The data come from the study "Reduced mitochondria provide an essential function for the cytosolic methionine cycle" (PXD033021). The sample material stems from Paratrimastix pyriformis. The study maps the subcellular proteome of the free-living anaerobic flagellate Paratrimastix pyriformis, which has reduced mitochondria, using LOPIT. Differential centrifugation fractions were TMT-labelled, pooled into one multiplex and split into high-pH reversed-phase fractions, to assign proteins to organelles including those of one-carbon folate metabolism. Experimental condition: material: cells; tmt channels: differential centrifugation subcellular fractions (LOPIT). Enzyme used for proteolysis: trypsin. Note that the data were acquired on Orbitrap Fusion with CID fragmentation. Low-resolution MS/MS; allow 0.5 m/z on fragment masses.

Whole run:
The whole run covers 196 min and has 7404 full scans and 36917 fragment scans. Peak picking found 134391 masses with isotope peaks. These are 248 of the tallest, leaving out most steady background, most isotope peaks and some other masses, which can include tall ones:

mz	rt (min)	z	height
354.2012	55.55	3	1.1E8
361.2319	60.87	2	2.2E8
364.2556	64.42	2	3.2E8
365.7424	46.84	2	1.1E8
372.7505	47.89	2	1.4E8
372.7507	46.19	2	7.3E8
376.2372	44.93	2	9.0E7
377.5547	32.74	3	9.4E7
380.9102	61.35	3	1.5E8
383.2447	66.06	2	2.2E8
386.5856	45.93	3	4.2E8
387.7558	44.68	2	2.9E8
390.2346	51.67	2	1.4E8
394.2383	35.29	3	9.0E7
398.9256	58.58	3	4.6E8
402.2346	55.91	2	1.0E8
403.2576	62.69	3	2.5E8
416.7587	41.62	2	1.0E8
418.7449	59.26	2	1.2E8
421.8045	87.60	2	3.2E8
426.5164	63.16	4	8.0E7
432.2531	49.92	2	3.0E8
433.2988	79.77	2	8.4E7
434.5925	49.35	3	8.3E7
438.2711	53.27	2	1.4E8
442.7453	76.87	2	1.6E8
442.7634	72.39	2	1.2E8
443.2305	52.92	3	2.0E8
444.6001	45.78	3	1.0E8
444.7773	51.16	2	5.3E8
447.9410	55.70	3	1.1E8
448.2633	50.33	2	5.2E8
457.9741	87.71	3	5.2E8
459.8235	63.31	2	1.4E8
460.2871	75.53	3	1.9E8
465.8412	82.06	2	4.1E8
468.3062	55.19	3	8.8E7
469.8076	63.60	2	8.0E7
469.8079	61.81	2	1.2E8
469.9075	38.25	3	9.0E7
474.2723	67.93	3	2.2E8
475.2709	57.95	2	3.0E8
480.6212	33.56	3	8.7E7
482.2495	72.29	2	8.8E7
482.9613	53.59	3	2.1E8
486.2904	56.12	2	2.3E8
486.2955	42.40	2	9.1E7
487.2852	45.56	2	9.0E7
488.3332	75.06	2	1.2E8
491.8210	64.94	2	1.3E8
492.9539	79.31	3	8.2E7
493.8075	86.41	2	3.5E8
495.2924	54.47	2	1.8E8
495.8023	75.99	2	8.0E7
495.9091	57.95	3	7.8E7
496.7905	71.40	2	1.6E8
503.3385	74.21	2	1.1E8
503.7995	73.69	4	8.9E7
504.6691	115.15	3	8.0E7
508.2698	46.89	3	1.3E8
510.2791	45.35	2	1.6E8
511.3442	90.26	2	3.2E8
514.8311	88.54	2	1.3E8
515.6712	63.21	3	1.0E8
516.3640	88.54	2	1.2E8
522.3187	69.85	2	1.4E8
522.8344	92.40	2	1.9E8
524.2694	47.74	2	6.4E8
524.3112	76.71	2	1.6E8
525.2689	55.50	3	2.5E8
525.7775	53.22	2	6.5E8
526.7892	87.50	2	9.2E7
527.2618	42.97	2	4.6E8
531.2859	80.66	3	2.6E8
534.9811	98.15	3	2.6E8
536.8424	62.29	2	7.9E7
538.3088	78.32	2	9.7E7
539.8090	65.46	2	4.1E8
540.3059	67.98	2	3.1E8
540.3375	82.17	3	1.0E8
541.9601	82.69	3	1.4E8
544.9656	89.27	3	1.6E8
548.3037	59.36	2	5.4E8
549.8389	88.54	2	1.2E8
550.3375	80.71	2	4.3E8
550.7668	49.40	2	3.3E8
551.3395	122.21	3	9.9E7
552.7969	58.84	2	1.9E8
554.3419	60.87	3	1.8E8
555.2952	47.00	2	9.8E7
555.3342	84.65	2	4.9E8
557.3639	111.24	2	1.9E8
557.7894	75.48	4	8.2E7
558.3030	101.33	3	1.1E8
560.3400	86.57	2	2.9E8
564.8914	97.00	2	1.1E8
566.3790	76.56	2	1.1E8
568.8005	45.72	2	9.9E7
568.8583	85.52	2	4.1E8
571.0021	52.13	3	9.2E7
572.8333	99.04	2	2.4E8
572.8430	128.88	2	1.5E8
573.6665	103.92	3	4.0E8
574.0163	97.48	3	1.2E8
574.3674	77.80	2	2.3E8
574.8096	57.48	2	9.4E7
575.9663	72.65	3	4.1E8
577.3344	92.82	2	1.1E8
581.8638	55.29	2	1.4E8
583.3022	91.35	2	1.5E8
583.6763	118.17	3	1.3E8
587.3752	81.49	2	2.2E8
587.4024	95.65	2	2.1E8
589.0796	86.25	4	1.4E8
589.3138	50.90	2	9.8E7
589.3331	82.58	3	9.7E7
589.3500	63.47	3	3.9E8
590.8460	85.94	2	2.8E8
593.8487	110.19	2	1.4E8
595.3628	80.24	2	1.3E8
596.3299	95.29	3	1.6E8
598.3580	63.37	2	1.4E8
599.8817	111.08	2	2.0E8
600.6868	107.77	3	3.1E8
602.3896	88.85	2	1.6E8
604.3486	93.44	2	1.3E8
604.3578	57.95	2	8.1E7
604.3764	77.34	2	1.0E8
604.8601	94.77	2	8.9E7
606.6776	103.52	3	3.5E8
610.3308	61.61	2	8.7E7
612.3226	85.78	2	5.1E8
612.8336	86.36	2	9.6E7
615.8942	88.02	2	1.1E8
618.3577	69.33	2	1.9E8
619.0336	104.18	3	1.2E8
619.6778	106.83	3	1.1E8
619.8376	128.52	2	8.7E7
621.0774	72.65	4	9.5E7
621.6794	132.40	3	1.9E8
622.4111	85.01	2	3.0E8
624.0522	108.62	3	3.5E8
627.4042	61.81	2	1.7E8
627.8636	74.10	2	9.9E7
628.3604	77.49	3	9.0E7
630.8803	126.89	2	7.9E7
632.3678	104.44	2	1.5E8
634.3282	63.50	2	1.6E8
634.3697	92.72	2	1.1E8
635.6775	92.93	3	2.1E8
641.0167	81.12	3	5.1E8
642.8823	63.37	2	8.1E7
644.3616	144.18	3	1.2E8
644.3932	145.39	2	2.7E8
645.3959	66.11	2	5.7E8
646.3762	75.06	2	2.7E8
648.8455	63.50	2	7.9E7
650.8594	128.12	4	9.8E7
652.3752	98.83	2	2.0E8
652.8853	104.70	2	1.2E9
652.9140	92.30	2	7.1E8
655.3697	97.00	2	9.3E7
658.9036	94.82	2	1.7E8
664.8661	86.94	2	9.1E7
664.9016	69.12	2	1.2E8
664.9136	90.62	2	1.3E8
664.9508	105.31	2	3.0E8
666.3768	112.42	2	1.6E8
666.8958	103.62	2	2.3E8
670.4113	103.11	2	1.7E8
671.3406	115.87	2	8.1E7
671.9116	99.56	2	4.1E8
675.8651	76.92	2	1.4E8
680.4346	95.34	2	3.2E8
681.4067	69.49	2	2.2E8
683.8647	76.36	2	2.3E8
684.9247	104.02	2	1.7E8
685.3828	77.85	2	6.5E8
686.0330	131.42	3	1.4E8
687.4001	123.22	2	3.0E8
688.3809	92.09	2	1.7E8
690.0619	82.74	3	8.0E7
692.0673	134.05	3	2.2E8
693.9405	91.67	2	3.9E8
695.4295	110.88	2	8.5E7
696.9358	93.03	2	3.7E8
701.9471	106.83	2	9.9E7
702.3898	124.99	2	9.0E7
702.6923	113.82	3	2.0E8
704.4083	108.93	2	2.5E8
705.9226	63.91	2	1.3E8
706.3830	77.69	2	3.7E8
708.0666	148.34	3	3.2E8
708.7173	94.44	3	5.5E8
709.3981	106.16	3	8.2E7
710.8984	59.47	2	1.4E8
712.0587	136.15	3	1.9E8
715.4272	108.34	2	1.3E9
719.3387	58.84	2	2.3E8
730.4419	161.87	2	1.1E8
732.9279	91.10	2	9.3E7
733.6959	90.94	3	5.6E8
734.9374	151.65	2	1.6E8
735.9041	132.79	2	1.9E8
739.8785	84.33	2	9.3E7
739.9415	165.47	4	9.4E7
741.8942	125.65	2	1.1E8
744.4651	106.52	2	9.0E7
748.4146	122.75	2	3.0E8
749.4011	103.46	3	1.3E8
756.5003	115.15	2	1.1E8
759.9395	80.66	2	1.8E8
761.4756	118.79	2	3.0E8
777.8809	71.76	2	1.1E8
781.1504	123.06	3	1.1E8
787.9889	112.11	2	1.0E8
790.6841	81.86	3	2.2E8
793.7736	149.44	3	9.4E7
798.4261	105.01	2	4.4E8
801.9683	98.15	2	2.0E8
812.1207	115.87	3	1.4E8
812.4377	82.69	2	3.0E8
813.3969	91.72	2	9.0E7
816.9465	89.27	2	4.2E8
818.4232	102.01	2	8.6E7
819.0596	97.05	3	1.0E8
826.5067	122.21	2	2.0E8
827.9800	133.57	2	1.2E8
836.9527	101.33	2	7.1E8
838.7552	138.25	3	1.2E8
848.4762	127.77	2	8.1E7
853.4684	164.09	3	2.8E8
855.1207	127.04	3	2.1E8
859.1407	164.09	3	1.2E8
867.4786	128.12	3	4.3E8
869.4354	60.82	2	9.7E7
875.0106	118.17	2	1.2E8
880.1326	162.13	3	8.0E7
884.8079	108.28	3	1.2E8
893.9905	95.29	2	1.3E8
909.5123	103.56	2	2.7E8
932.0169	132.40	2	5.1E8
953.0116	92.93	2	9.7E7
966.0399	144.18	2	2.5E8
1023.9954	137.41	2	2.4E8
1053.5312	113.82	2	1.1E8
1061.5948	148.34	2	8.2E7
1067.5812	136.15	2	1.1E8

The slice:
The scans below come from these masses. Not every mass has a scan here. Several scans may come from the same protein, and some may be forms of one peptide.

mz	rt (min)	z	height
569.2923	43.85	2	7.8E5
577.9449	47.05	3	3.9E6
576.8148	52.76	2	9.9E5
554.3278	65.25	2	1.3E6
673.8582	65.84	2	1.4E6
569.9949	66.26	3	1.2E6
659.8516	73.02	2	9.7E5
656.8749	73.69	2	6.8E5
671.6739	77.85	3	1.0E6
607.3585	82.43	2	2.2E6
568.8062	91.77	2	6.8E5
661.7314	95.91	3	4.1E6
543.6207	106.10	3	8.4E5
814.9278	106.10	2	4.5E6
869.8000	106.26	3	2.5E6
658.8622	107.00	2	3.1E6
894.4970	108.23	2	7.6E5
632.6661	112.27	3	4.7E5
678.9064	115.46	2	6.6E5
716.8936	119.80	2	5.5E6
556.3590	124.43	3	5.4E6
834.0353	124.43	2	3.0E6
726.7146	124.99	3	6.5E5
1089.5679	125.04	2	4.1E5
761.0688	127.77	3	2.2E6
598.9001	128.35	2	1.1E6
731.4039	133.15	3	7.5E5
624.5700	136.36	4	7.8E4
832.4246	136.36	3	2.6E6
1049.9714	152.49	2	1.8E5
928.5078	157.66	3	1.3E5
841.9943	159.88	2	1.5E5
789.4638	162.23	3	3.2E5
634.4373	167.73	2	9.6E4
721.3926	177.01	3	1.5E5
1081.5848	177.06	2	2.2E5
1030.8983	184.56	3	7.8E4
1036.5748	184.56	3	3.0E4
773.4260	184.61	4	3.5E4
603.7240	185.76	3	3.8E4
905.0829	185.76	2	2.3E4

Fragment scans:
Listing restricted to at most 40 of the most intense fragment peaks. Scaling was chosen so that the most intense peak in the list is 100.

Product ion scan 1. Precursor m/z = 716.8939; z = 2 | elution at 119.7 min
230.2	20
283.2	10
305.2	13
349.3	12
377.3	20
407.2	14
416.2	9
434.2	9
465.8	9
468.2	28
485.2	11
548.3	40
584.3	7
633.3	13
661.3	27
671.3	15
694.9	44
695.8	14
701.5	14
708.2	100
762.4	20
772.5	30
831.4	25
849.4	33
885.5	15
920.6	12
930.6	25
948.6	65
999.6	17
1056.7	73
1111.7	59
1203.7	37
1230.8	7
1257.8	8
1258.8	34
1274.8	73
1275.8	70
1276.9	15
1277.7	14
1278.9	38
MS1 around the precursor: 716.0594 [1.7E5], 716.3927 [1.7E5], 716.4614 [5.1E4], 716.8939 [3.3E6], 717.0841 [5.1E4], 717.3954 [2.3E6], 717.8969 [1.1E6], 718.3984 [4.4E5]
Hits:
  [+229.1629]-FGNLTSVYFR - 99%
From: Ras-related protein Rab-32 (PAPYR_10759, A0ABQ8U575)
Ion assignments:
708.2: precursor-H2O++
1056.7: y9
948.6: b7
1111.7: b8
548.3: b3
1258.8: b9
849.4: b6
772.5: y6
468.2: y3-NH3
661.3: b4
831.4: b6-H2O
930.6: b7-H2O
762.4: b5
377.3: b1
999.6: y8
671.3: y5
885.5: y7
305.2: y2-NH3
633.3: a4
349.3: a1
920.6: a7
485.2: y3
434.2: b2
416.2: b2-H2O
584.3: y4
1230.8: a9

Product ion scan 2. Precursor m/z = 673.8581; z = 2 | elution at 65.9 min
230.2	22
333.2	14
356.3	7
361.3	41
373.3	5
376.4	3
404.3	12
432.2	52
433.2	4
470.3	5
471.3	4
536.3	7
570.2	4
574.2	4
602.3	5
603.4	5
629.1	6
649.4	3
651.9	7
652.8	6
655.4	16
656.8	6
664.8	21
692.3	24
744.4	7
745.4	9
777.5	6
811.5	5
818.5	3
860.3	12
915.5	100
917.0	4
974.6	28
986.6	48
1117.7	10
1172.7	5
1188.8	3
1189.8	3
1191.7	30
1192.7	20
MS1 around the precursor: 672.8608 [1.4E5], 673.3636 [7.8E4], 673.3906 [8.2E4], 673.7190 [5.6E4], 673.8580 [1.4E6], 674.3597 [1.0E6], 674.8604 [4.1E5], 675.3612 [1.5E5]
Hits:
  [+229.1629]-MAPYPANPTR - 99%
From: Dead deah box helicase (PAPYR_3135, A0ABQ8UQE9)
Ion assignments:
915.5: y8
432.2: b2
986.6: y9
361.3: b1
974.6: b7
692.3: b4
664.8: precursor-H2O++
655.4: y6
333.2: a1
404.3: a2
356.3: y3-NH3
1172.7: b9
373.3: y3
470.3: y4-NH3
433.2: b2 M+1
818.5: y7

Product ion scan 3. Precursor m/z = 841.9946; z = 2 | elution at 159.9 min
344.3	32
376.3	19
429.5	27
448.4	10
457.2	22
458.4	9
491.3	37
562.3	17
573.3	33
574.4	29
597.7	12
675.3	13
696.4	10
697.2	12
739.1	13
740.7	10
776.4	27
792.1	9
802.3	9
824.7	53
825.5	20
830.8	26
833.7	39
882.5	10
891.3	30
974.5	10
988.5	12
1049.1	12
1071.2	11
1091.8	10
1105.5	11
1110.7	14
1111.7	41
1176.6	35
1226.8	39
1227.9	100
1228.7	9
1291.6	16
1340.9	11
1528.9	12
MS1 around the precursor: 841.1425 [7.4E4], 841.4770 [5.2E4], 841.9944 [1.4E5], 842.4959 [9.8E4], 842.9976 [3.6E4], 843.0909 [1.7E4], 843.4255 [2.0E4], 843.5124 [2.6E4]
Hits:
  [+229.1629]-NLPAAWLDTLLAR - 55%
From: Non-specific serine/threonine protein kinase (PAPYR_10466, A0ABQ8UD23), if the peptide is right
Ion assignments:
1226.8: y11
573.3: y5
344.3: b1
429.5: a2
457.2: b2
1110.7: b8
696.4: b5
882.5: b6
458.4: b2 M+1

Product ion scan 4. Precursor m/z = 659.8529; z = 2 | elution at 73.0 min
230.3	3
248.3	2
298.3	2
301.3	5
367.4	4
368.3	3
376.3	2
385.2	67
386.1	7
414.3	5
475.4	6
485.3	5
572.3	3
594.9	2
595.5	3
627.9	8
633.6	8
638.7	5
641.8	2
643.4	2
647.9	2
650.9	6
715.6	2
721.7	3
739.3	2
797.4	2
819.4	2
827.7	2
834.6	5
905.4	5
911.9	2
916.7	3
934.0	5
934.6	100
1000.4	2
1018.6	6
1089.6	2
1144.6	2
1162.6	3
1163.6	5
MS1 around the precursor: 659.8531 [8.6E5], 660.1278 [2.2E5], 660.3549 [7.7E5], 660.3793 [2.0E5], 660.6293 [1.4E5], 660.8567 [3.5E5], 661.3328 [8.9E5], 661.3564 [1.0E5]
Hits:
  [+229.1629]-ALASSC[+57.0215]DPLR - 99%
From: Non-specific serine/threonine protein kinase (PAPYR_10466, A0ABQ8UD23)
Ion assignments:
934.6: b7
385.2: y3
386.1: y3 M+1
650.9: precursor-H2O++
1018.6: y9
414.3: b2
834.6: y7
301.3: b1
485.3: b3
905.4: y8
367.4: y3-H2O
572.3: b4
1144.6: b9
819.4: b6

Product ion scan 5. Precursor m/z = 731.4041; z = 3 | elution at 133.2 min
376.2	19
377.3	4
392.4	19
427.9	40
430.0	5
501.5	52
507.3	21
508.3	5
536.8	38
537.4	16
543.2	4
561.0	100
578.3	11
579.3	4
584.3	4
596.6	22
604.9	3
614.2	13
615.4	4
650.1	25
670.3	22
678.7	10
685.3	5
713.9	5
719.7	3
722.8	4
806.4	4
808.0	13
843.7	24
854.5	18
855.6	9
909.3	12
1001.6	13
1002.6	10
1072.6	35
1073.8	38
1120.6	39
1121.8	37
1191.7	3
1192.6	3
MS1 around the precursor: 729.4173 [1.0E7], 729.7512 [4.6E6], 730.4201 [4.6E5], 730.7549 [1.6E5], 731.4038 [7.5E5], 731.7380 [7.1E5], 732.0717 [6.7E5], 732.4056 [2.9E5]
Hits:
  [+229.1629]-IGAAQLAFAPGC[+57.0215]DLAMK[+229.1629] - 99%
From: Inorganic polyphosphate/ATP-NAD kinase (PAPYR_2238, A0ABQ8UPW6)
Ion assignments:
561.0: y8++
501.5: b8++
427.9: b7++
1120.6: y8
536.8: b9++
1072.6: b9
843.7: b15++
596.6: y9++
670.3: y10++ or b5
507.3: y2
376.2: y1
392.4: b6++
854.5: b7
614.2: b11++
1001.6: b8
808.0: b14++
909.3: b16++
578.3: y3
1002.6: b8 M+1
855.6: b7 M+1
508.3: y2 M+1
377.3: y1 M+1
806.4: y5
579.3: y3 M+1
604.9: b11-H2O++
1191.7: y9

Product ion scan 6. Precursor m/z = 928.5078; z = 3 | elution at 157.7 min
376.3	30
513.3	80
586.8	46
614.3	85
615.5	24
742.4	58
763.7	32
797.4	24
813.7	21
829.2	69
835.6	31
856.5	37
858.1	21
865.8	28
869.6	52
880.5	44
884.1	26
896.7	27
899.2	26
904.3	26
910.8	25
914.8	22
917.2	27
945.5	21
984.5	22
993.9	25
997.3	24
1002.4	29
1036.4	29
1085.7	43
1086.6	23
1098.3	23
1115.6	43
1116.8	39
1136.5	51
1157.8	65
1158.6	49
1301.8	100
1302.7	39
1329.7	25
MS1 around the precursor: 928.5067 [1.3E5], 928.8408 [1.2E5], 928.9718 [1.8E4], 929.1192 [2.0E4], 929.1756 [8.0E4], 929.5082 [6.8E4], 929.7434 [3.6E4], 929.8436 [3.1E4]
Hits:
  [+229.1629]-ETLETAAGLGEPDLPSFLVTPIQR - 90%
From: Guanine exchange factor for Rac 30 (PAPYR_3064, A0ABQ8UPQ0)
Ion assignments:
1301.8: b11
614.3: y5
513.3: y4
1157.8: y10
742.4: y13++
1136.5: b20++
1158.6: y10 M+1
1115.6: b9
1085.7: b19++
1302.7: b11 M+1
856.5: b6-H2O
1002.4: b8
1036.4: b18++
797.4: y14-H2O++
615.5: y5 M+1
984.5: b8-H2O
945.5: b7
813.7: b14++

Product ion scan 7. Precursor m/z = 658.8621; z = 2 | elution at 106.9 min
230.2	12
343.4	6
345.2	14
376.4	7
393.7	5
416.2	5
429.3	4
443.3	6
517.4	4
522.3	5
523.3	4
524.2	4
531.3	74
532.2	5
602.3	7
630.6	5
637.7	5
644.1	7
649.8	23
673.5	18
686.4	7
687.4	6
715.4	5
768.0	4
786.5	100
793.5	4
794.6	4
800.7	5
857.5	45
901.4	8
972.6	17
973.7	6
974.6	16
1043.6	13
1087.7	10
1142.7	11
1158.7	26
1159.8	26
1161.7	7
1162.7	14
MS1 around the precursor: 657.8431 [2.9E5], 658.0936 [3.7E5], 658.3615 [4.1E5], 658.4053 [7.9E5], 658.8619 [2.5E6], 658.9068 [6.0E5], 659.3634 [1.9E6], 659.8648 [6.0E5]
Hits:
  [+229.1629]-DADAALAWVR - 99%
From: Serine protease (PAPYR_8003, A0ABQ8UD34)
Ion assignments:
786.5: y7
531.3: b3 or y4
857.5: b7
649.8: precursor-H2O++
673.5: b5
972.6: y9
345.2: b1
1043.6: b8
1142.7: b9
901.4: y8
602.3: b4
973.7: y9 M+1
443.3: y3-NH3
715.4: y6
416.2: b2

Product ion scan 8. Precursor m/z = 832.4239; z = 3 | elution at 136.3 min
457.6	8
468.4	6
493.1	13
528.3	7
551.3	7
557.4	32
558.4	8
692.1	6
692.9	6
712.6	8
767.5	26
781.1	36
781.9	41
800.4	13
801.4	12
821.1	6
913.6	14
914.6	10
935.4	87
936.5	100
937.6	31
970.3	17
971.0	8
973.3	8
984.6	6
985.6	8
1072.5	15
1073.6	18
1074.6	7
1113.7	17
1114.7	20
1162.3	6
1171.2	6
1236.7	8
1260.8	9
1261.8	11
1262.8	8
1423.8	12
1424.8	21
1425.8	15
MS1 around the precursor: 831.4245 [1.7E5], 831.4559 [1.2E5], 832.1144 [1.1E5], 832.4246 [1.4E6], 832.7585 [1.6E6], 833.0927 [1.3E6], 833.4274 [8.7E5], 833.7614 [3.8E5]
Hits:
  [+229.1629]-VIDWGLAEFYHPGTEYNVR - 99%
From: non-specific serine/threonine protein kinase (PAPYR_4333, A0ABQ8UPF8)
Ion assignments:
935.4: y8
781.1: b11++
557.4: b3
970.3: y16++
1113.7: b8
1072.5: y9
913.6: b6
800.4: b5
493.1: b7++
1423.8: b10
914.6: b6 M+1
1260.8: b9
973.3: b15++
558.4: b3 M+1
712.6: b10++
551.3: y4
984.6: b7
468.4: y8++
692.1: y11++

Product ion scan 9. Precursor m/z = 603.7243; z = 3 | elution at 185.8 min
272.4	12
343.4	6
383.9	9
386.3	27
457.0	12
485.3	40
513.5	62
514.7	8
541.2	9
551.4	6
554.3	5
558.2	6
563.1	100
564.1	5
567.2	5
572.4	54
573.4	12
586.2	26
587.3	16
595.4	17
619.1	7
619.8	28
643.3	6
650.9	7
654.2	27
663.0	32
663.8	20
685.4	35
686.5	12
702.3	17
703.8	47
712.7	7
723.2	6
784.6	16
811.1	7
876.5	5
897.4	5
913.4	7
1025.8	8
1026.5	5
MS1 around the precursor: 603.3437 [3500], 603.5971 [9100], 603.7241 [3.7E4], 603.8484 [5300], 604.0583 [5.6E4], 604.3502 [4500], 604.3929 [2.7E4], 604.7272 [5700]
Hits:
  [+229.1629]-LIFVPLLVLSVNPR - 99%
From: Equilibrative Nucleoside Transporter (PAPYR_2860, A0ABQ8UUF7)
Ion assignments:
563.1: b8++
513.5: b7++
572.4: y5
703.8: b11-H2O++
485.3: y4
685.4: y6
663.0: b10++
619.8: b9++
386.3: y3
654.2: b10-H2O++
784.6: y7
686.5: y6 M+1
272.4: y2
457.0: b6++
573.4: y5 M+1
383.9: y7-H2O++
1025.8: b7
712.7: b11++
343.4: b1

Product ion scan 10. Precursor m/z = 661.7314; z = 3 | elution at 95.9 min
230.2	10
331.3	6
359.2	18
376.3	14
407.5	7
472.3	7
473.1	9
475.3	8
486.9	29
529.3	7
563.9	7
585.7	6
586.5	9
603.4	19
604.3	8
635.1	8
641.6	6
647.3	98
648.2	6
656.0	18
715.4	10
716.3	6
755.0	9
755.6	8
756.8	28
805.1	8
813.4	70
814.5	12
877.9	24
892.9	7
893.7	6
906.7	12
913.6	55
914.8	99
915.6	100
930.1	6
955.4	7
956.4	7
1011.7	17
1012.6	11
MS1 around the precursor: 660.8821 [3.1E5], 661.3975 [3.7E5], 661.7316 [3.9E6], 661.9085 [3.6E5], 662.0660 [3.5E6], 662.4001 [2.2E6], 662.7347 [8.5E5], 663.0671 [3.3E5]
Hits:
  [+229.1629]-ELGWTRPTPIQVK[+229.1629] - 99%
From: ATP-dependent rRNA helicase RRP3 (PAPYR_2533, A0ABQ8URX5)
Ion assignments:
914.8: y6
813.4: y5 or y12++
486.9: b6++
756.8: y11++
603.4: y3
359.2: b1
656.0: precursor-H2O+++
1011.7: y7
376.3: y1
1012.6: y7 M+1
715.4: b4
755.0: b11++
604.3: y3 M+1
635.1: y9++
475.3: y2
472.3: b2
407.5: y5++
529.3: b3
331.3: a1

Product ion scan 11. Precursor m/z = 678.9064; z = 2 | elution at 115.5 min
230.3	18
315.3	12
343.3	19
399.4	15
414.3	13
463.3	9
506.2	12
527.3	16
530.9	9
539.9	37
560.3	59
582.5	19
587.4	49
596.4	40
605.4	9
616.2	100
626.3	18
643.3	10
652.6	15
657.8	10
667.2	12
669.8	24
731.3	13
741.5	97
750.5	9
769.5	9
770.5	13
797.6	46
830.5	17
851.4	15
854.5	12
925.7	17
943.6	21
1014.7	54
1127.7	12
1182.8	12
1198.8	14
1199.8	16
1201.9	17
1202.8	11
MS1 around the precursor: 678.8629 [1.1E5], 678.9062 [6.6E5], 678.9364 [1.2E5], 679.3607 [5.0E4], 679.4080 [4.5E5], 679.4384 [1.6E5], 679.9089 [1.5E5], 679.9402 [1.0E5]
Hits:
  [+229.1629]-IALVDLAGAER - 99%
From: ATP-dependent rRNA helicase RRP3 (PAPYR_2533, A0ABQ8URX5)
Ion assignments:
616.2: y6
741.5: b5
1014.7: y10
669.8: precursor-H2O++
943.6: y9
343.3: b1
626.3: b4
925.7: b7
830.5: y8
527.3: b3
414.3: b2
731.3: y7
1182.8: b10
854.5: b6
315.3: a1

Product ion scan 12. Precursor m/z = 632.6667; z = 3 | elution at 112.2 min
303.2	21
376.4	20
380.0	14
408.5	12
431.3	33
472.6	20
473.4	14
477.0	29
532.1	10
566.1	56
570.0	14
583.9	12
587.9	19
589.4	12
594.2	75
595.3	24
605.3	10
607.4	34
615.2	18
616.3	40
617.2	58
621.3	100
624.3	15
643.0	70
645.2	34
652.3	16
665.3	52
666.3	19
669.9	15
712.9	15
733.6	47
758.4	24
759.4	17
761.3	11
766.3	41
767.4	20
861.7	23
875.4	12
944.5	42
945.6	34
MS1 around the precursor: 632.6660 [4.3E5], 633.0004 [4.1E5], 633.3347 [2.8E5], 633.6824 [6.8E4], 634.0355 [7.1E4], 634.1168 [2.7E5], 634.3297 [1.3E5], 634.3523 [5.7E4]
Hits:
  [+229.1629]-SNTILGEWTAYQQR - 99%
From: Divalent Anion:Na+ Symporter (PAPYR_10661, A0ABQ8UB76)
Ion assignments:
594.2: y4
643.0: b10-H2O++
566.1: b8++
665.3: y5
733.6: y12++ or b11++
944.5: b7
766.3: y6
616.3: b9++
607.4: b9-H2O++
431.3: y3 or b2
477.0: y7++
595.3: y4 M+1
758.4: b5
861.7: b13++
303.2: y2
767.4: y6 M+1
472.6: b7++
666.3: y5 M+1
652.3: b10++
570.0: y9++
532.1: b3 or y8-H2O++

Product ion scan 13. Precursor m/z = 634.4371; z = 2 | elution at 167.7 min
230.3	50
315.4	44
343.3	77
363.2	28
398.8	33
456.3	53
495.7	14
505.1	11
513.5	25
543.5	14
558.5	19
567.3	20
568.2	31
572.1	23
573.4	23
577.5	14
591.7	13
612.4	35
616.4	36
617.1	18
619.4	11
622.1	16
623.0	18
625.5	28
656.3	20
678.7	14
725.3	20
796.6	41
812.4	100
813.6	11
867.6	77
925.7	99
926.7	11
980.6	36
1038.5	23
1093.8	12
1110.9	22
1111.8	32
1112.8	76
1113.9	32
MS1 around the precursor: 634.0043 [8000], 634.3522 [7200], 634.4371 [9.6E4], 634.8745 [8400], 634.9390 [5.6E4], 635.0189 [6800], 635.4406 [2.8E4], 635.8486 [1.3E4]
Hits:
  [+229.1629]-LIGVLAALIR - 99%
From: Non-specific serine/threonine protein kinase (PAPYR_10466, A0ABQ8UD23)
Ion assignments:
812.4: y8
925.7: y9
867.6: b7
343.3: b1
456.3: b2
315.4: a1
796.6: b6
980.6: b8
612.4: b4
625.5: precursor-H2O++
513.5: b3
656.3: y6
725.3: b5
543.5: y5
1093.8: b9
926.7: y9 M+1

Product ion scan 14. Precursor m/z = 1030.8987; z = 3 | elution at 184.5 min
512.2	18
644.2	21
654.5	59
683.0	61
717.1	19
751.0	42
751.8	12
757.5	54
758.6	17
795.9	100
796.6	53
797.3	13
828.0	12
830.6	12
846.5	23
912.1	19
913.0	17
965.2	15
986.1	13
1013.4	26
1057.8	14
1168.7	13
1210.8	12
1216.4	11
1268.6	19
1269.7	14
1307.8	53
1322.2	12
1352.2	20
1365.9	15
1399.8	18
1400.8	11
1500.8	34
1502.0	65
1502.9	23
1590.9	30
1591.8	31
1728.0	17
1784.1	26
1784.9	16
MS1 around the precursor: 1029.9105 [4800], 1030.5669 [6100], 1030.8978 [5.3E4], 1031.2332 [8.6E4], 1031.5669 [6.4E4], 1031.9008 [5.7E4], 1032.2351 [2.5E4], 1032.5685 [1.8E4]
Hits:
  [+229.1629]-MLGLLPADLDMTPEGPPSPVLTNLLTR - 90%
From: Non-specific serine/threonine protein kinase (PAPYR_10466, A0ABQ8UD23)
Ion assignments:
795.9: y15++
683.0: y13++
654.5: y12++
757.5: b5
1307.8: y12
751.0: b12++
1500.8: b12
1591.8: y15 M+1
1590.9: y15
1784.1: b15
846.5: y16++
644.2: b4
1268.6: b10
912.1: y17++
1399.8: b11
758.6: b5 M+1
1784.9: b15 M+1
1365.9: y26++
1269.7: b10 M+1
830.6: y7
1210.8: y11
1400.8: b11 M+1

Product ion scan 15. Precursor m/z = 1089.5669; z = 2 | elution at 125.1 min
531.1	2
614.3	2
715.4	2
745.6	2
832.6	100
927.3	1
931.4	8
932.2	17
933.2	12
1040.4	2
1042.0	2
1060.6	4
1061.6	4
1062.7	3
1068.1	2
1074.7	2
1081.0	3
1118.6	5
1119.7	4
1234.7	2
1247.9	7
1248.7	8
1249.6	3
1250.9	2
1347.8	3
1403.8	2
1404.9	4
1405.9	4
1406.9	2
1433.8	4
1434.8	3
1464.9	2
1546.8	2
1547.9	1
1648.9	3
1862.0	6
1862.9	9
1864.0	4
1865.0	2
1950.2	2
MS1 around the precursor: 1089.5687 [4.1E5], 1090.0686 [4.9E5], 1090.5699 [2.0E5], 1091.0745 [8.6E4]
Hits:
  [+229.1629]-SLTTLSLDC[+57.0215]NEIGEIGAR - 90%
From: Uncharacterized protein (PAPYR_4395, A0ABQ8UMX7)
Ion assignments:
832.6: b6
931.4: y17++
1862.0: y17
1118.6: y10
1433.8: y13
1060.6: b8
1119.7: y10 M+1
1434.8: y13 M+1
1546.8: y14
745.6: b5
715.4: y7
1547.9: y14 M+1

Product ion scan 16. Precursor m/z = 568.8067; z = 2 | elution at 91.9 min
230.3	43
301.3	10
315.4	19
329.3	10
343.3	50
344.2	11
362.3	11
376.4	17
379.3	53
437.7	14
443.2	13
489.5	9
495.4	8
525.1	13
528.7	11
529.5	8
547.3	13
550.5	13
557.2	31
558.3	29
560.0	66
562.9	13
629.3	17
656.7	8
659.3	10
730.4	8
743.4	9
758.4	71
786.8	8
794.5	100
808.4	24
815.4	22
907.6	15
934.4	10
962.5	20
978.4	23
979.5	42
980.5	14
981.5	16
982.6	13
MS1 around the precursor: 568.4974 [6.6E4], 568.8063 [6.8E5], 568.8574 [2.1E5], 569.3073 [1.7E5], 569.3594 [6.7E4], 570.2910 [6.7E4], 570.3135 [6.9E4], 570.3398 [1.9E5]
Hits:
  [+229.1629]-VNWEGFR - 99%
From: Divalent Anion:Na+ Symporter (PAPYR_10661, A0ABQ8UB76)
Ion assignments:
758.4: b4
560.0: precursor-H2O++
379.3: y3
808.4: y6
815.4: b5
962.5: b6
629.3: b3
443.2: b2
329.3: b1
301.3: a1
730.4: a4

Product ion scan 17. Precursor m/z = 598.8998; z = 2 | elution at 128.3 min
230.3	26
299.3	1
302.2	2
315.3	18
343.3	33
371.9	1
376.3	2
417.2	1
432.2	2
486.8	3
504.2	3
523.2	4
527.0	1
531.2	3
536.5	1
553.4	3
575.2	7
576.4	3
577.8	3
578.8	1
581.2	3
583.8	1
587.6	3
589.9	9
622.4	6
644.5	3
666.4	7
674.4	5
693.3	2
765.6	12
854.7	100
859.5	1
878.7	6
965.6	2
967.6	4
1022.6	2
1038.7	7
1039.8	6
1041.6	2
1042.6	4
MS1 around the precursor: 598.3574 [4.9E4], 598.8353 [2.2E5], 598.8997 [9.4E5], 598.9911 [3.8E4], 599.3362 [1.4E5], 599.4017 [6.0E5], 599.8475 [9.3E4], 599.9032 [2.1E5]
Hits:
  [+229.1629]-LPLLVISGR - 99%
From: Serine protease (PAPYR_8003, A0ABQ8UD34)
Ion assignments:
854.7: y8
343.3: b1
315.3: a1
765.6: b5
589.9: precursor-H2O++
666.4: b4
878.7: b6
531.2: y5
553.4: b3
644.5: y6
965.6: b7
302.2: y3-NH3
1022.6: b8

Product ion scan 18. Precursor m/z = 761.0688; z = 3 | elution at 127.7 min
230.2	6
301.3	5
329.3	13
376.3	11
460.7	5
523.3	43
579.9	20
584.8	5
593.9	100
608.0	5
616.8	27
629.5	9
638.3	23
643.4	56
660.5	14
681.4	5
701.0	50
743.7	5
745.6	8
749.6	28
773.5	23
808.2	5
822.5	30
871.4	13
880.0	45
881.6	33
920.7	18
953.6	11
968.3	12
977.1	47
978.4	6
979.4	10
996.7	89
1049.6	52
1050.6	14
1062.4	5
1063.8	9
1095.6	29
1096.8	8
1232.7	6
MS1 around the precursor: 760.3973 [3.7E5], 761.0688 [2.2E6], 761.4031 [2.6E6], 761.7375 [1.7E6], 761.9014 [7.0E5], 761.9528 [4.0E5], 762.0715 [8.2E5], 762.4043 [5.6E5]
Hits:
  [+229.1629]-VPSFIFEHVDNEDFK[+229.1629] - 99%
From: non-specific serine/threonine protein kinase (PAPYR_4333, A0ABQ8UPF8)
Ion assignments:
593.9: b8++
996.7: y6
643.4: b9++
1049.6: b7
701.0: b10++
977.1: y14++
880.0: b13++
523.3: y2
881.6: y5
822.5: b12++
1095.6: y7
616.8: y8++
773.5: b5
638.3: y3
920.7: b6
660.5: b4
1050.6: b7 M+1
329.3: b1
871.4: b13-H2O++ or b13-NH3++
968.3: y14-H2O++
376.3: y1
953.6: b14++
979.4: y6-NH3
1096.8: y7 M+1
745.6: a5
978.4: y6-H2O
1232.7: y8
608.0: y8-H2O++
681.4: y9++
460.7: b6++
301.3: a1

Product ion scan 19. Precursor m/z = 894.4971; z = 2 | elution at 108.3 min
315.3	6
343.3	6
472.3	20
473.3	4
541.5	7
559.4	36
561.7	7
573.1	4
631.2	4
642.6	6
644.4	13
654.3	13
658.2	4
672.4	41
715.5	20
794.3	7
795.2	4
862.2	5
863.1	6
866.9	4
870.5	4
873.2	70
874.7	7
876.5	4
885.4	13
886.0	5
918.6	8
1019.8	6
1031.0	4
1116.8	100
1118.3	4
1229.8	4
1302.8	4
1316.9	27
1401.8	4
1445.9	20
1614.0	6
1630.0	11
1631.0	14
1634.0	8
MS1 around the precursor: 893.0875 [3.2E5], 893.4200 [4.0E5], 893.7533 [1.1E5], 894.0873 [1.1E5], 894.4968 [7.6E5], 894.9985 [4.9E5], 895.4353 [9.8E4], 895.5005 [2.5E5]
Hits:
  [+229.1629]-LESLPTGGC[+57.0215]SAVLVR - 99%
From: Uncharacterized protein (PAPYR_4590, A0ABQ8UPS3)
Ion assignments:
1116.8: y11
672.4: b4
559.4: b3
1316.9: y13
1445.9: y14
472.3: b2
644.4: y6
654.3: b4-H2O
885.4: precursor-H2O++
918.6: y9
541.5: b3-H2O
343.3: b1
315.3: a1
1019.8: y10
1614.0: b14
870.5: b6
473.3: b2 M+1
1229.8: y12
1401.8: b12
1302.8: b11

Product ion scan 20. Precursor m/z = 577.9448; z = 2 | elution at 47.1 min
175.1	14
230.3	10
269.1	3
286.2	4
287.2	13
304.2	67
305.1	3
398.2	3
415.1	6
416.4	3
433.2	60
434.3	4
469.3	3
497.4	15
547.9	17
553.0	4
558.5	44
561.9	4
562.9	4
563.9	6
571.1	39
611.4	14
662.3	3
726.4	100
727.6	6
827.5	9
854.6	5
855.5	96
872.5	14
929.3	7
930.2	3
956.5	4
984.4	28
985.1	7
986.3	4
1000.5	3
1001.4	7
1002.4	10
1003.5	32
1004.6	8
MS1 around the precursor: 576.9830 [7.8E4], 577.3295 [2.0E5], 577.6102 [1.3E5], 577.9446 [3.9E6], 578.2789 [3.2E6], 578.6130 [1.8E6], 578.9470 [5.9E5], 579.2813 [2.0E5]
Hits: no peptide assigned

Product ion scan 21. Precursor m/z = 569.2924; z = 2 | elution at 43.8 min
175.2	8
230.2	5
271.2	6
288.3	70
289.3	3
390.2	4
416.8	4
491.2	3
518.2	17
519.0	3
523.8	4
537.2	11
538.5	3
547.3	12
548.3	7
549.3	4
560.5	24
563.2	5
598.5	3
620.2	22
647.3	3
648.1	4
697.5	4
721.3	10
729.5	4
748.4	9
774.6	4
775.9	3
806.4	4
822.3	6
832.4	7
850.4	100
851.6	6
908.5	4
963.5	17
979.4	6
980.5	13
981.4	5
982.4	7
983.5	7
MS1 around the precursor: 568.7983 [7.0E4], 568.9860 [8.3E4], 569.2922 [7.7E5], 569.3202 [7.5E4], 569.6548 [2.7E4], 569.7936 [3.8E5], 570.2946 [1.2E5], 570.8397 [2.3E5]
Hits:
  [+229.1629]-C[+57.0215]TELETR - 45%
From: ATP-dependent rRNA helicase RRP3 (PAPYR_2533, A0ABQ8URX5), if the peptide is right
Ion assignments:
560.5: precursor-H2O++
620.2: b3
963.5: b6
518.2: y4
748.4: y6
175.2: y1
390.2: b1
491.2: b2
647.3: y5

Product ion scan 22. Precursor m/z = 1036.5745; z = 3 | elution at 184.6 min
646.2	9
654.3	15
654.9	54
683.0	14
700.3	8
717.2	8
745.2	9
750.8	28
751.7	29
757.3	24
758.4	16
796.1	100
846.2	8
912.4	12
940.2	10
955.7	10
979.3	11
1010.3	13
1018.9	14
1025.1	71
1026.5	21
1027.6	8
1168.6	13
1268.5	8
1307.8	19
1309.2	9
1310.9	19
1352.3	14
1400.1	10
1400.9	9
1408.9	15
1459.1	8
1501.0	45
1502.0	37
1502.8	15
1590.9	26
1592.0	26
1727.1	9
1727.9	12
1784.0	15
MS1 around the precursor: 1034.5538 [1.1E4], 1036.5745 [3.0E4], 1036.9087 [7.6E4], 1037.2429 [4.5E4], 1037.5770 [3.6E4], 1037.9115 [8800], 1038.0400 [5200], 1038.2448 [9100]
Hits:
  [+229.1629]-MLGLLPADLDM[+15.9949]TPEGPPSPVLTNLLTR isolated at M+1 - 70%
  [+229.1629]-M[+15.9949]LGLLPADLDMTPEGPPSPVLTNLLTR isolated at M+1 - 10%
Positional isomers that this scan does not fully resolve.
From: Non-specific serine/threonine protein kinase (PAPYR_10466, A0ABQ8UD23), if the peptide is right
Ion assignments for the first candidate:
796.1: y15++
1025.1: y19-H2O++
1590.9: y15
1592.0: y15 M+1
757.3: b5
1026.5: y9
1307.8: y12
654.3: y12++
683.0: y13++
940.2: b16-H2O++
1027.6: y9 M+1
1268.5: b10
846.2: y16++
717.2: y6
700.3: y6-NH3

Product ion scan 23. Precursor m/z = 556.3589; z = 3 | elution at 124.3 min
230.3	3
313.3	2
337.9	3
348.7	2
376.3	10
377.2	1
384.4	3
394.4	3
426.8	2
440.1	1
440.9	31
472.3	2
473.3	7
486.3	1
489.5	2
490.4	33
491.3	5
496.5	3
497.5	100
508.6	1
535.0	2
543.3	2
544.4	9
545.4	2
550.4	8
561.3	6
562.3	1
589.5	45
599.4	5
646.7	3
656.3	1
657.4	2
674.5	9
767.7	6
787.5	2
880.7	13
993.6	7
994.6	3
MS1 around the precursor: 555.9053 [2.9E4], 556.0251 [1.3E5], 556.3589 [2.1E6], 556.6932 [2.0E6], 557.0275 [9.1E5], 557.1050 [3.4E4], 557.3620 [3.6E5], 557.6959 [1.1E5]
Hits:
  [+229.1629]-AGQIPAILLANK[+229.1629] - 99%
From: Ras-related protein Rab-32 (PAPYR_10759, A0ABQ8U575)
Ion assignments:
497.5: b8++
589.5: b10++
490.4: y2
440.9: b7++
880.7: b7
376.3: y1
674.5: y4
544.4: y3-NH3
550.4: precursor-H2O+++
993.6: b8
473.3: y2-NH3
561.3: y3
767.7: b6
599.4: b4
491.3: y2 M+1
337.9: y4++
384.4: b6++
994.6: b8 M+1
394.4: y5++
657.4: y4-NH3
787.5: y5
545.4: y3-NH3 M+1
562.3: y3 M+1
377.2: y1 M+1

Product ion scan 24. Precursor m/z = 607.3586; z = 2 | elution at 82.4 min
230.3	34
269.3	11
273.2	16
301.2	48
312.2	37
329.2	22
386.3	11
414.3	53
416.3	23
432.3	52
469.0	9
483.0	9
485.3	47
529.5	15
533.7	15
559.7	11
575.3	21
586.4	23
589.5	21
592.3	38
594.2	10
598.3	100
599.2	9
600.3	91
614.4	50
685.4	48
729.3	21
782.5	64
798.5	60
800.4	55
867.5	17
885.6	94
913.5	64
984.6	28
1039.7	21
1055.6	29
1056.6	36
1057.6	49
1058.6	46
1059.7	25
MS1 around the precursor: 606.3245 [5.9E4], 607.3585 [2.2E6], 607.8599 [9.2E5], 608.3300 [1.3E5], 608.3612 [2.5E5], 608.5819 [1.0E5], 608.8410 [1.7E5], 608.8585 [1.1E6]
Hits:
  [+229.1629]-ALAEALSPGR - 99%
From: Uncharacterized protein (PAPYR_4395, A0ABQ8UMX7)
Ion assignments:
598.3: precursor-H2O++
885.6: b7
600.3: y6
913.5: y9
798.5: b6
800.4: y8
414.3: b2
614.4: b4
685.4: b5
301.2: b1
485.3: b3
312.2: y3-NH3
416.3: y4
586.4: a4
329.2: y3
1039.7: b9
729.3: y7
867.5: b7-H2O
273.2: a1
529.5: y5
386.3: a2

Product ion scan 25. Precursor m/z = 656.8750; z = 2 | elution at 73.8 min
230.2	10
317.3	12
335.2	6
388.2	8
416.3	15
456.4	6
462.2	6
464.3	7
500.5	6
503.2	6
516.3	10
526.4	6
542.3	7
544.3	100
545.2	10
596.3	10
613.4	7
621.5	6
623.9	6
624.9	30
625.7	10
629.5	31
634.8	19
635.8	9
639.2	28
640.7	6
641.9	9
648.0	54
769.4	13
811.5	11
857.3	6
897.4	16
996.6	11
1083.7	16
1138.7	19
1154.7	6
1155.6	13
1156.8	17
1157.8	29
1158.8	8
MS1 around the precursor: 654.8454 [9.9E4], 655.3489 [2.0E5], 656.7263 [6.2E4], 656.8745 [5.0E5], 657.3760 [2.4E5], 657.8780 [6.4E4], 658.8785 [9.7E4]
Hits:
  [+229.1629]-SVQLPGPTER - 80%
From: Non-specific serine/threonine protein kinase (PAPYR_10466, A0ABQ8UD23), if the peptide is right
Ion assignments:
544.3: b3
648.0: precursor-H2O++
629.5: a4
639.2: y6-NH3 or b4-H2O
1138.7: b9
897.4: y8
416.3: b2
769.4: y7
317.3: b1
811.5: b6
996.6: y9
516.3: a3
545.2: b3 M+1
542.3: y5-NH3
526.4: b3-H2O

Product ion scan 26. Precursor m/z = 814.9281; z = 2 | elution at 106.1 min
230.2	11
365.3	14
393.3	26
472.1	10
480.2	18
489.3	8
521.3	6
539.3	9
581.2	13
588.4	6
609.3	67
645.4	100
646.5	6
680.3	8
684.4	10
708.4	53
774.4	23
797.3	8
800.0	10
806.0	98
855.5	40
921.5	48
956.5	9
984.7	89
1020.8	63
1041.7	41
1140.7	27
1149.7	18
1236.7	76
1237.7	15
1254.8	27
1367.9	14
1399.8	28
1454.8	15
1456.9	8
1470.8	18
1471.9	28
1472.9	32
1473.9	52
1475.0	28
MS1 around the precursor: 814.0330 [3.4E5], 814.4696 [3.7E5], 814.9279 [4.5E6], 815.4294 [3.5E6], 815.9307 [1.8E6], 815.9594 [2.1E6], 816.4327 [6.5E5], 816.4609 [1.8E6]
Hits:
  [+229.1629]-YSEVFEGVNISR - 99%
From: non-specific serine/threonine protein kinase (PAPYR_4333, A0ABQ8UPF8)
Ion assignments:
645.4: y6
806.0: precursor-H2O++
984.7: b6
1236.7: y11
609.3: b3
1020.8: y9
708.4: b4
921.5: y8
1041.7: b7
855.5: b5
1254.8: b9
1140.7: b8
393.3: b1
774.4: y7
1149.7: y10
480.2: b2
1454.8: b11
365.3: a1
1367.9: b10
581.2: a3
956.5: a6
489.3: y4
680.3: a4
646.5: y6 M+1
588.4: y5

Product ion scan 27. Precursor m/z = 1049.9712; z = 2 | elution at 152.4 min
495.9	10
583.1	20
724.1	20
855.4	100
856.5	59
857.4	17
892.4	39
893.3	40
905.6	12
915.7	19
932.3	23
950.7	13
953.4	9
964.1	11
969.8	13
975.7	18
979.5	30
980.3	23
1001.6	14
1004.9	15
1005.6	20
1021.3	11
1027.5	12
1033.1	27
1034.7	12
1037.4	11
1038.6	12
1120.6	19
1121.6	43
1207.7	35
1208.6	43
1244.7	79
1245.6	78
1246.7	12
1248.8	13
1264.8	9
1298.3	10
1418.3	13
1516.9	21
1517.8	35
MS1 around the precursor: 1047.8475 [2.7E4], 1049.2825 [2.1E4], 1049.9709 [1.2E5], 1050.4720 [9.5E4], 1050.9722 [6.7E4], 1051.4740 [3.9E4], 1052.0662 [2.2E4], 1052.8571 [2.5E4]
Hits:
  [+229.1629]-TFMDMPPASPLVSSDDC[+57.0215] - 90%
From: Serine protease (PAPYR_8003, A0ABQ8UD34)
Ion assignments:
855.4: b5
1244.7: y12
1245.6: y12 M+1
856.5: b5 M+1
892.4: y8
1207.7: b9
979.5: y9
980.3: y9 M+1
1516.9: b12
583.1: y5
1120.6: b8
495.9: y4

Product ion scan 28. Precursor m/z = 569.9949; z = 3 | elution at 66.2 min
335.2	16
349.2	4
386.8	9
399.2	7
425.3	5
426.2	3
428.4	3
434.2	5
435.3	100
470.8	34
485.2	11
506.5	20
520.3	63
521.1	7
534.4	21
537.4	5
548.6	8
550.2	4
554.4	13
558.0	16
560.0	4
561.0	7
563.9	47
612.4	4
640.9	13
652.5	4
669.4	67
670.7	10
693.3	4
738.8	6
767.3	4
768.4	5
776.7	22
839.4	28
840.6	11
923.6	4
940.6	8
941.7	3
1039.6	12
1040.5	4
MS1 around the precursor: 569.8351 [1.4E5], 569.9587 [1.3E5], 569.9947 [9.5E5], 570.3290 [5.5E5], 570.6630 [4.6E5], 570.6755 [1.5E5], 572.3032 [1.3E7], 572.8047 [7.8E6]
Hits:
  [+229.1629]-LRPASDAVPSGPVGR - 99%
From: Non-specific serine/threonine protein kinase (PAPYR_10466, A0ABQ8UD23)
Ion assignments:
435.3: b6++
669.4: y7
520.3: b8++
563.9: precursor-H2O+++
470.8: b7++
839.4: y9
335.2: y7++
640.9: b11++
554.4: y6-H2O
1039.6: b8
840.6: y9 M+1
485.2: y5
940.6: b7
738.8: b13++
768.4: y8
767.3: b14++
560.0: b9-H2O++
612.4: b10++
1040.5: b8 M+1
428.4: y4
941.7: b7 M+1

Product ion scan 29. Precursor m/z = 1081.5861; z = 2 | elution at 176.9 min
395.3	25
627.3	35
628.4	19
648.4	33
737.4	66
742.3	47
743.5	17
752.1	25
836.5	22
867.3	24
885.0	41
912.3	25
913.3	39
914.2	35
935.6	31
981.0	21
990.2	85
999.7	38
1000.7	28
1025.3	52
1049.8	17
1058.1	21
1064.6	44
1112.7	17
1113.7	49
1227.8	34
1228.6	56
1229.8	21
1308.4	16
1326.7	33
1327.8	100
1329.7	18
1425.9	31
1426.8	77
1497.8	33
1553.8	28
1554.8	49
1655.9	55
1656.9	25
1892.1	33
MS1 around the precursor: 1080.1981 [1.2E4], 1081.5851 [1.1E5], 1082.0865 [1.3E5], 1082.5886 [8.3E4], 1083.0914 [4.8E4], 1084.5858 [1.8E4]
Hits:
  [+42.0106]-AAPLLTGAVVDLSGLDAFHPR - 99%
From: Uncharacterized protein (PAPYR_4395, A0ABQ8UMX7)
Ion assignments:
737.4: b8
1025.3: y20++
742.3: y6
885.0: y17++
999.7: y9
627.3: y5
1227.8: y11
648.4: b7-H2O
1326.7: y12
1425.9: y13
935.6: b10
1000.7: y9 M+1
1553.8: y15
395.3: b4
912.3: y8
836.5: b9
1112.7: y10
743.5: y6 M+1

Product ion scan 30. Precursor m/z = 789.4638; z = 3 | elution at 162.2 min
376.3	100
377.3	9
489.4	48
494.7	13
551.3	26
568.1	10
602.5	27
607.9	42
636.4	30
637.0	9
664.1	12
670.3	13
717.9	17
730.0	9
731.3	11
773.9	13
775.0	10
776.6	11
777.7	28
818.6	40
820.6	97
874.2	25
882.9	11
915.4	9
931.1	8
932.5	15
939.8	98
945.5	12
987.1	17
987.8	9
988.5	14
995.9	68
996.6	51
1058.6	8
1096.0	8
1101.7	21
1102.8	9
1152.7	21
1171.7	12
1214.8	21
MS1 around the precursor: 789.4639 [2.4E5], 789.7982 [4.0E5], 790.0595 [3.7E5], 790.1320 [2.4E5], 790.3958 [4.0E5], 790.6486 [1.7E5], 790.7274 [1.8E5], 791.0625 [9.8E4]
Hits:
  [+229.1629]-SIFSGVPAILGYNSELLK[+229.1629] - 99%
From: Guanine exchange factor for Rac 30 (PAPYR_3064, A0ABQ8UPQ0)
Ion assignments:
376.3: y1
939.8: b16++
820.6: b6
995.9: b17++
489.4: y2
607.9: b10++
818.6: y5 or b14++
636.4: b11++
602.5: y3
551.3: b9++
874.2: b15-H2O++
1152.7: y8
1214.8: b10
1101.7: b9
717.9: b12++
987.1: b17-H2O++
932.5: y6
988.5: b8
773.9: y12++
882.9: b15++
1102.8: b9 M+1
377.3: y1 M+1

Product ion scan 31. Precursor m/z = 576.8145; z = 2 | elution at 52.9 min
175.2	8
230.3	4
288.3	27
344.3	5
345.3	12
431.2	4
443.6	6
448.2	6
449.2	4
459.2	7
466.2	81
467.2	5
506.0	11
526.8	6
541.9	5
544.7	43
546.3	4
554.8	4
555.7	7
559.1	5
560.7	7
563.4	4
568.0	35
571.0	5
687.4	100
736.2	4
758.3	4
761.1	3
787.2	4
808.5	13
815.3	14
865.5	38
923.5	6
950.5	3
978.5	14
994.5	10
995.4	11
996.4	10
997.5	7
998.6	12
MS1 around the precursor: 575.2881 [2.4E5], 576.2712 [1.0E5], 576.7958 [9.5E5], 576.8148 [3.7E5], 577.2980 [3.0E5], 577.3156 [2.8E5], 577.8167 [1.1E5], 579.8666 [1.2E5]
Hits:
  [+229.1629]-NQYTELR - 40%
From: EGF-like domain-containing protein (PAPYR_3952, A0ABQ8UL10), if the peptide is right
Ion assignments:
865.5: b5
568.0: precursor-H2O++
288.3: y2
978.5: b6
175.2: y1
344.3: b1
950.5: a6

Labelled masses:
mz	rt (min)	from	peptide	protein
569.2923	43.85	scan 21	[+229.1629]-C[+57.0215]TELETR (only a guess)	ATP-dependent rRNA helicase RRP3 (A0ABQ8URX5), if the peptide is right
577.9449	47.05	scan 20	unassigned	-
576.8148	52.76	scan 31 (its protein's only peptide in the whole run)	[+229.1629]-NQYTELR (only a guess)	EGF-like domain-containing protein (A0ABQ8UL10), if the peptide is right (rests on one peptide)
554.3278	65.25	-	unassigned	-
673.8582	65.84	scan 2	[+229.1629]-MAPYPANPTR	Dead deah box helicase (A0ABQ8UQE9)
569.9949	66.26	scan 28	[+229.1629]-LRPASDAVPSGPVGR	Non-specific serine/threonine protein kinase (A0ABQ8UD23)
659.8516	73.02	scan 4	[+229.1629]-ALASSC[+57.0215]DPLR	Non-specific serine/threonine protein kinase (A0ABQ8UD23)
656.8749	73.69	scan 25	[+229.1629]-SVQLPGPTER (uncertain)	Non-specific serine/threonine protein kinase (A0ABQ8UD23), if the peptide is right
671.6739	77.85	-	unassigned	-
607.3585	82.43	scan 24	[+229.1629]-ALAEALSPGR	Uncharacterized protein (A0ABQ8UMX7)
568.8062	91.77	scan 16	[+229.1629]-VNWEGFR	Divalent Anion:Na+ Symporter (A0ABQ8UB76)
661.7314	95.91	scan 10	[+229.1629]-ELGWTRPTPIQVK[+229.1629]	ATP-dependent rRNA helicase RRP3 (A0ABQ8URX5)
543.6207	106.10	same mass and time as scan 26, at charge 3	[+229.1629]-YSEVFEGVNISR	non-specific serine/threonine protein kinase (A0ABQ8UPF8)
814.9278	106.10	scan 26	[+229.1629]-YSEVFEGVNISR	non-specific serine/threonine protein kinase (A0ABQ8UPF8)
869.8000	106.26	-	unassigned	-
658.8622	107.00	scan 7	[+229.1629]-DADAALAWVR	Serine protease (A0ABQ8UD34)
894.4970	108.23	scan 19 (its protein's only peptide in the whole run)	[+229.1629]-LESLPTGGC[+57.0215]SAVLVR	Uncharacterized protein (A0ABQ8UPS3) (rests on one peptide)
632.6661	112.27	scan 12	[+229.1629]-SNTILGEWTAYQQR	Divalent Anion:Na+ Symporter (A0ABQ8UB76)
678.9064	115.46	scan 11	[+229.1629]-IALVDLAGAER	ATP-dependent rRNA helicase RRP3 (A0ABQ8URX5)
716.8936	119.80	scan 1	[+229.1629]-FGNLTSVYFR	Ras-related protein Rab-32 (A0ABQ8U575)
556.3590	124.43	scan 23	[+229.1629]-AGQIPAILLANK[+229.1629]	Ras-related protein Rab-32 (A0ABQ8U575)
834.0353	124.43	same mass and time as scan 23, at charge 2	[+229.1629]-AGQIPAILLANK[+229.1629]	Ras-related protein Rab-32 (A0ABQ8U575)
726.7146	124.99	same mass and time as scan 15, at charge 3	[+229.1629]-SLTTLSLDC[+57.0215]NEIGEIGAR	Uncharacterized protein (A0ABQ8UMX7)
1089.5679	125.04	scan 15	[+229.1629]-SLTTLSLDC[+57.0215]NEIGEIGAR	Uncharacterized protein (A0ABQ8UMX7)
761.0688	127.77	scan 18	[+229.1629]-VPSFIFEHVDNEDFK[+229.1629]	non-specific serine/threonine protein kinase (A0ABQ8UPF8)
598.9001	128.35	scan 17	[+229.1629]-LPLLVISGR	Serine protease (A0ABQ8UD34)
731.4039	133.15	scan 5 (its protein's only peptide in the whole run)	[+229.1629]-IGAAQLAFAPGC[+57.0215]DLAMK[+229.1629]	Inorganic polyphosphate/ATP-NAD kinase (A0ABQ8UPW6) (rests on one peptide)
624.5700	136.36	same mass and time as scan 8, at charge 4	[+229.1629]-VIDWGLAEFYHPGTEYNVR	non-specific serine/threonine protein kinase (A0ABQ8UPF8)
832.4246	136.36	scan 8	[+229.1629]-VIDWGLAEFYHPGTEYNVR	non-specific serine/threonine protein kinase (A0ABQ8UPF8)
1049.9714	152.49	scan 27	[+229.1629]-TFMDMPPASPLVSSDDC[+57.0215]	Serine protease (A0ABQ8UD34)
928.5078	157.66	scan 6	[+229.1629]-ETLETAAGLGEPDLPSFLVTPIQR	Guanine exchange factor for Rac 30 (A0ABQ8UPQ0)
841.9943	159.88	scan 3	[+229.1629]-NLPAAWLDTLLAR (uncertain)	Non-specific serine/threonine protein kinase (A0ABQ8UD23), if the peptide is right
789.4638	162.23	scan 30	[+229.1629]-SIFSGVPAILGYNSELLK[+229.1629]	Guanine exchange factor for Rac 30 (A0ABQ8UPQ0)
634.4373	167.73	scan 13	[+229.1629]-LIGVLAALIR	Non-specific serine/threonine protein kinase (A0ABQ8UD23)
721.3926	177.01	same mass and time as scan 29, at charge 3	[+42.0106]-AAPLLTGAVVDLSGLDAFHPR	Uncharacterized protein (A0ABQ8UMX7)
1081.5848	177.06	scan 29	[+42.0106]-AAPLLTGAVVDLSGLDAFHPR	Uncharacterized protein (A0ABQ8UMX7)
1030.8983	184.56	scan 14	[+229.1629]-MLGLLPADLDMTPEGPPSPVLTNLLTR	Non-specific serine/threonine protein kinase (A0ABQ8UD23)
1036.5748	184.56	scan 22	[+229.1629]-MLGLLPADLDM[+15.9949]TPEGPPSPVLTNLLTR isolated at M+1 (uncertain)	Non-specific serine/threonine protein kinase (A0ABQ8UD23), if the peptide is right
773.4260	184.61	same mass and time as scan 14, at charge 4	[+229.1629]-MLGLLPADLDMTPEGPPSPVLTNLLTR	Non-specific serine/threonine protein kinase (A0ABQ8UD23)
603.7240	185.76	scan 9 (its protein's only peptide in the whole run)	[+229.1629]-LIFVPLLVLSVNPR	Equilibrative Nucleoside Transporter (A0ABQ8UUF7) (rests on one peptide)
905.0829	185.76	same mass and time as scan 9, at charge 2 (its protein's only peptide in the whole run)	[+229.1629]-LIFVPLLVLSVNPR	Equilibrative Nucleoside Transporter (A0ABQ8UUF7) (rests on one peptide)

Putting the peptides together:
- Scans 1 and 23: 2 peptides of Ras-related protein Rab-32 (PAPYR_10759, A0ABQ8U575). These scans cover residues 75-84 and 115-126 of its 298 residues.
- Scans 4, 13, 14 and 28: 4 peptides of Non-specific serine/threonine protein kinase (PAPYR_10466, A0ABQ8UD23). These scans cover residues 210-219, 640-676 and 2203-2217 of its 2366 residues. Scans 3, 22 and 25 may belong here too.
- Scans 6 and 30: 2 peptides of Guanine exchange factor for Rac 30 (PAPYR_3064, A0ABQ8UPQ0). These scans cover residues 295-312 and 370-393 of its 1560 residues.
- Scans 7, 17 and 27: 3 peptides of Serine protease (PAPYR_8003, A0ABQ8UD34). These scans cover residues 129-138, 217-225 and 274-290 of its 290 residues.
- Scans 8, 18 and 26: 3 peptides of non-specific serine/threonine protein kinase (PAPYR_4333, A0ABQ8UPF8). These scans cover residues 66-77, 125-139 and 190-208 of its 420 residues.
- Scans 10 and 11: 2 peptides of ATP-dependent rRNA helicase RRP3 (PAPYR_2533, A0ABQ8URX5). These scans cover residues 43-55 and 1208-1218 of its 2872 residues. Scan 21 may belong here too.
- Scans 12 and 16: 2 peptides of Divalent Anion:Na+ Symporter (PAPYR_10661, A0ABQ8UB76). These scans cover residues 264-270 and 364-377 of its 982 residues.
- Scans 15, 24 and 29: 3 peptides of Uncharacterized protein (PAPYR_4395, A0ABQ8UMX7). These scans cover residues 2-22 and 96-123 of its 318 residues.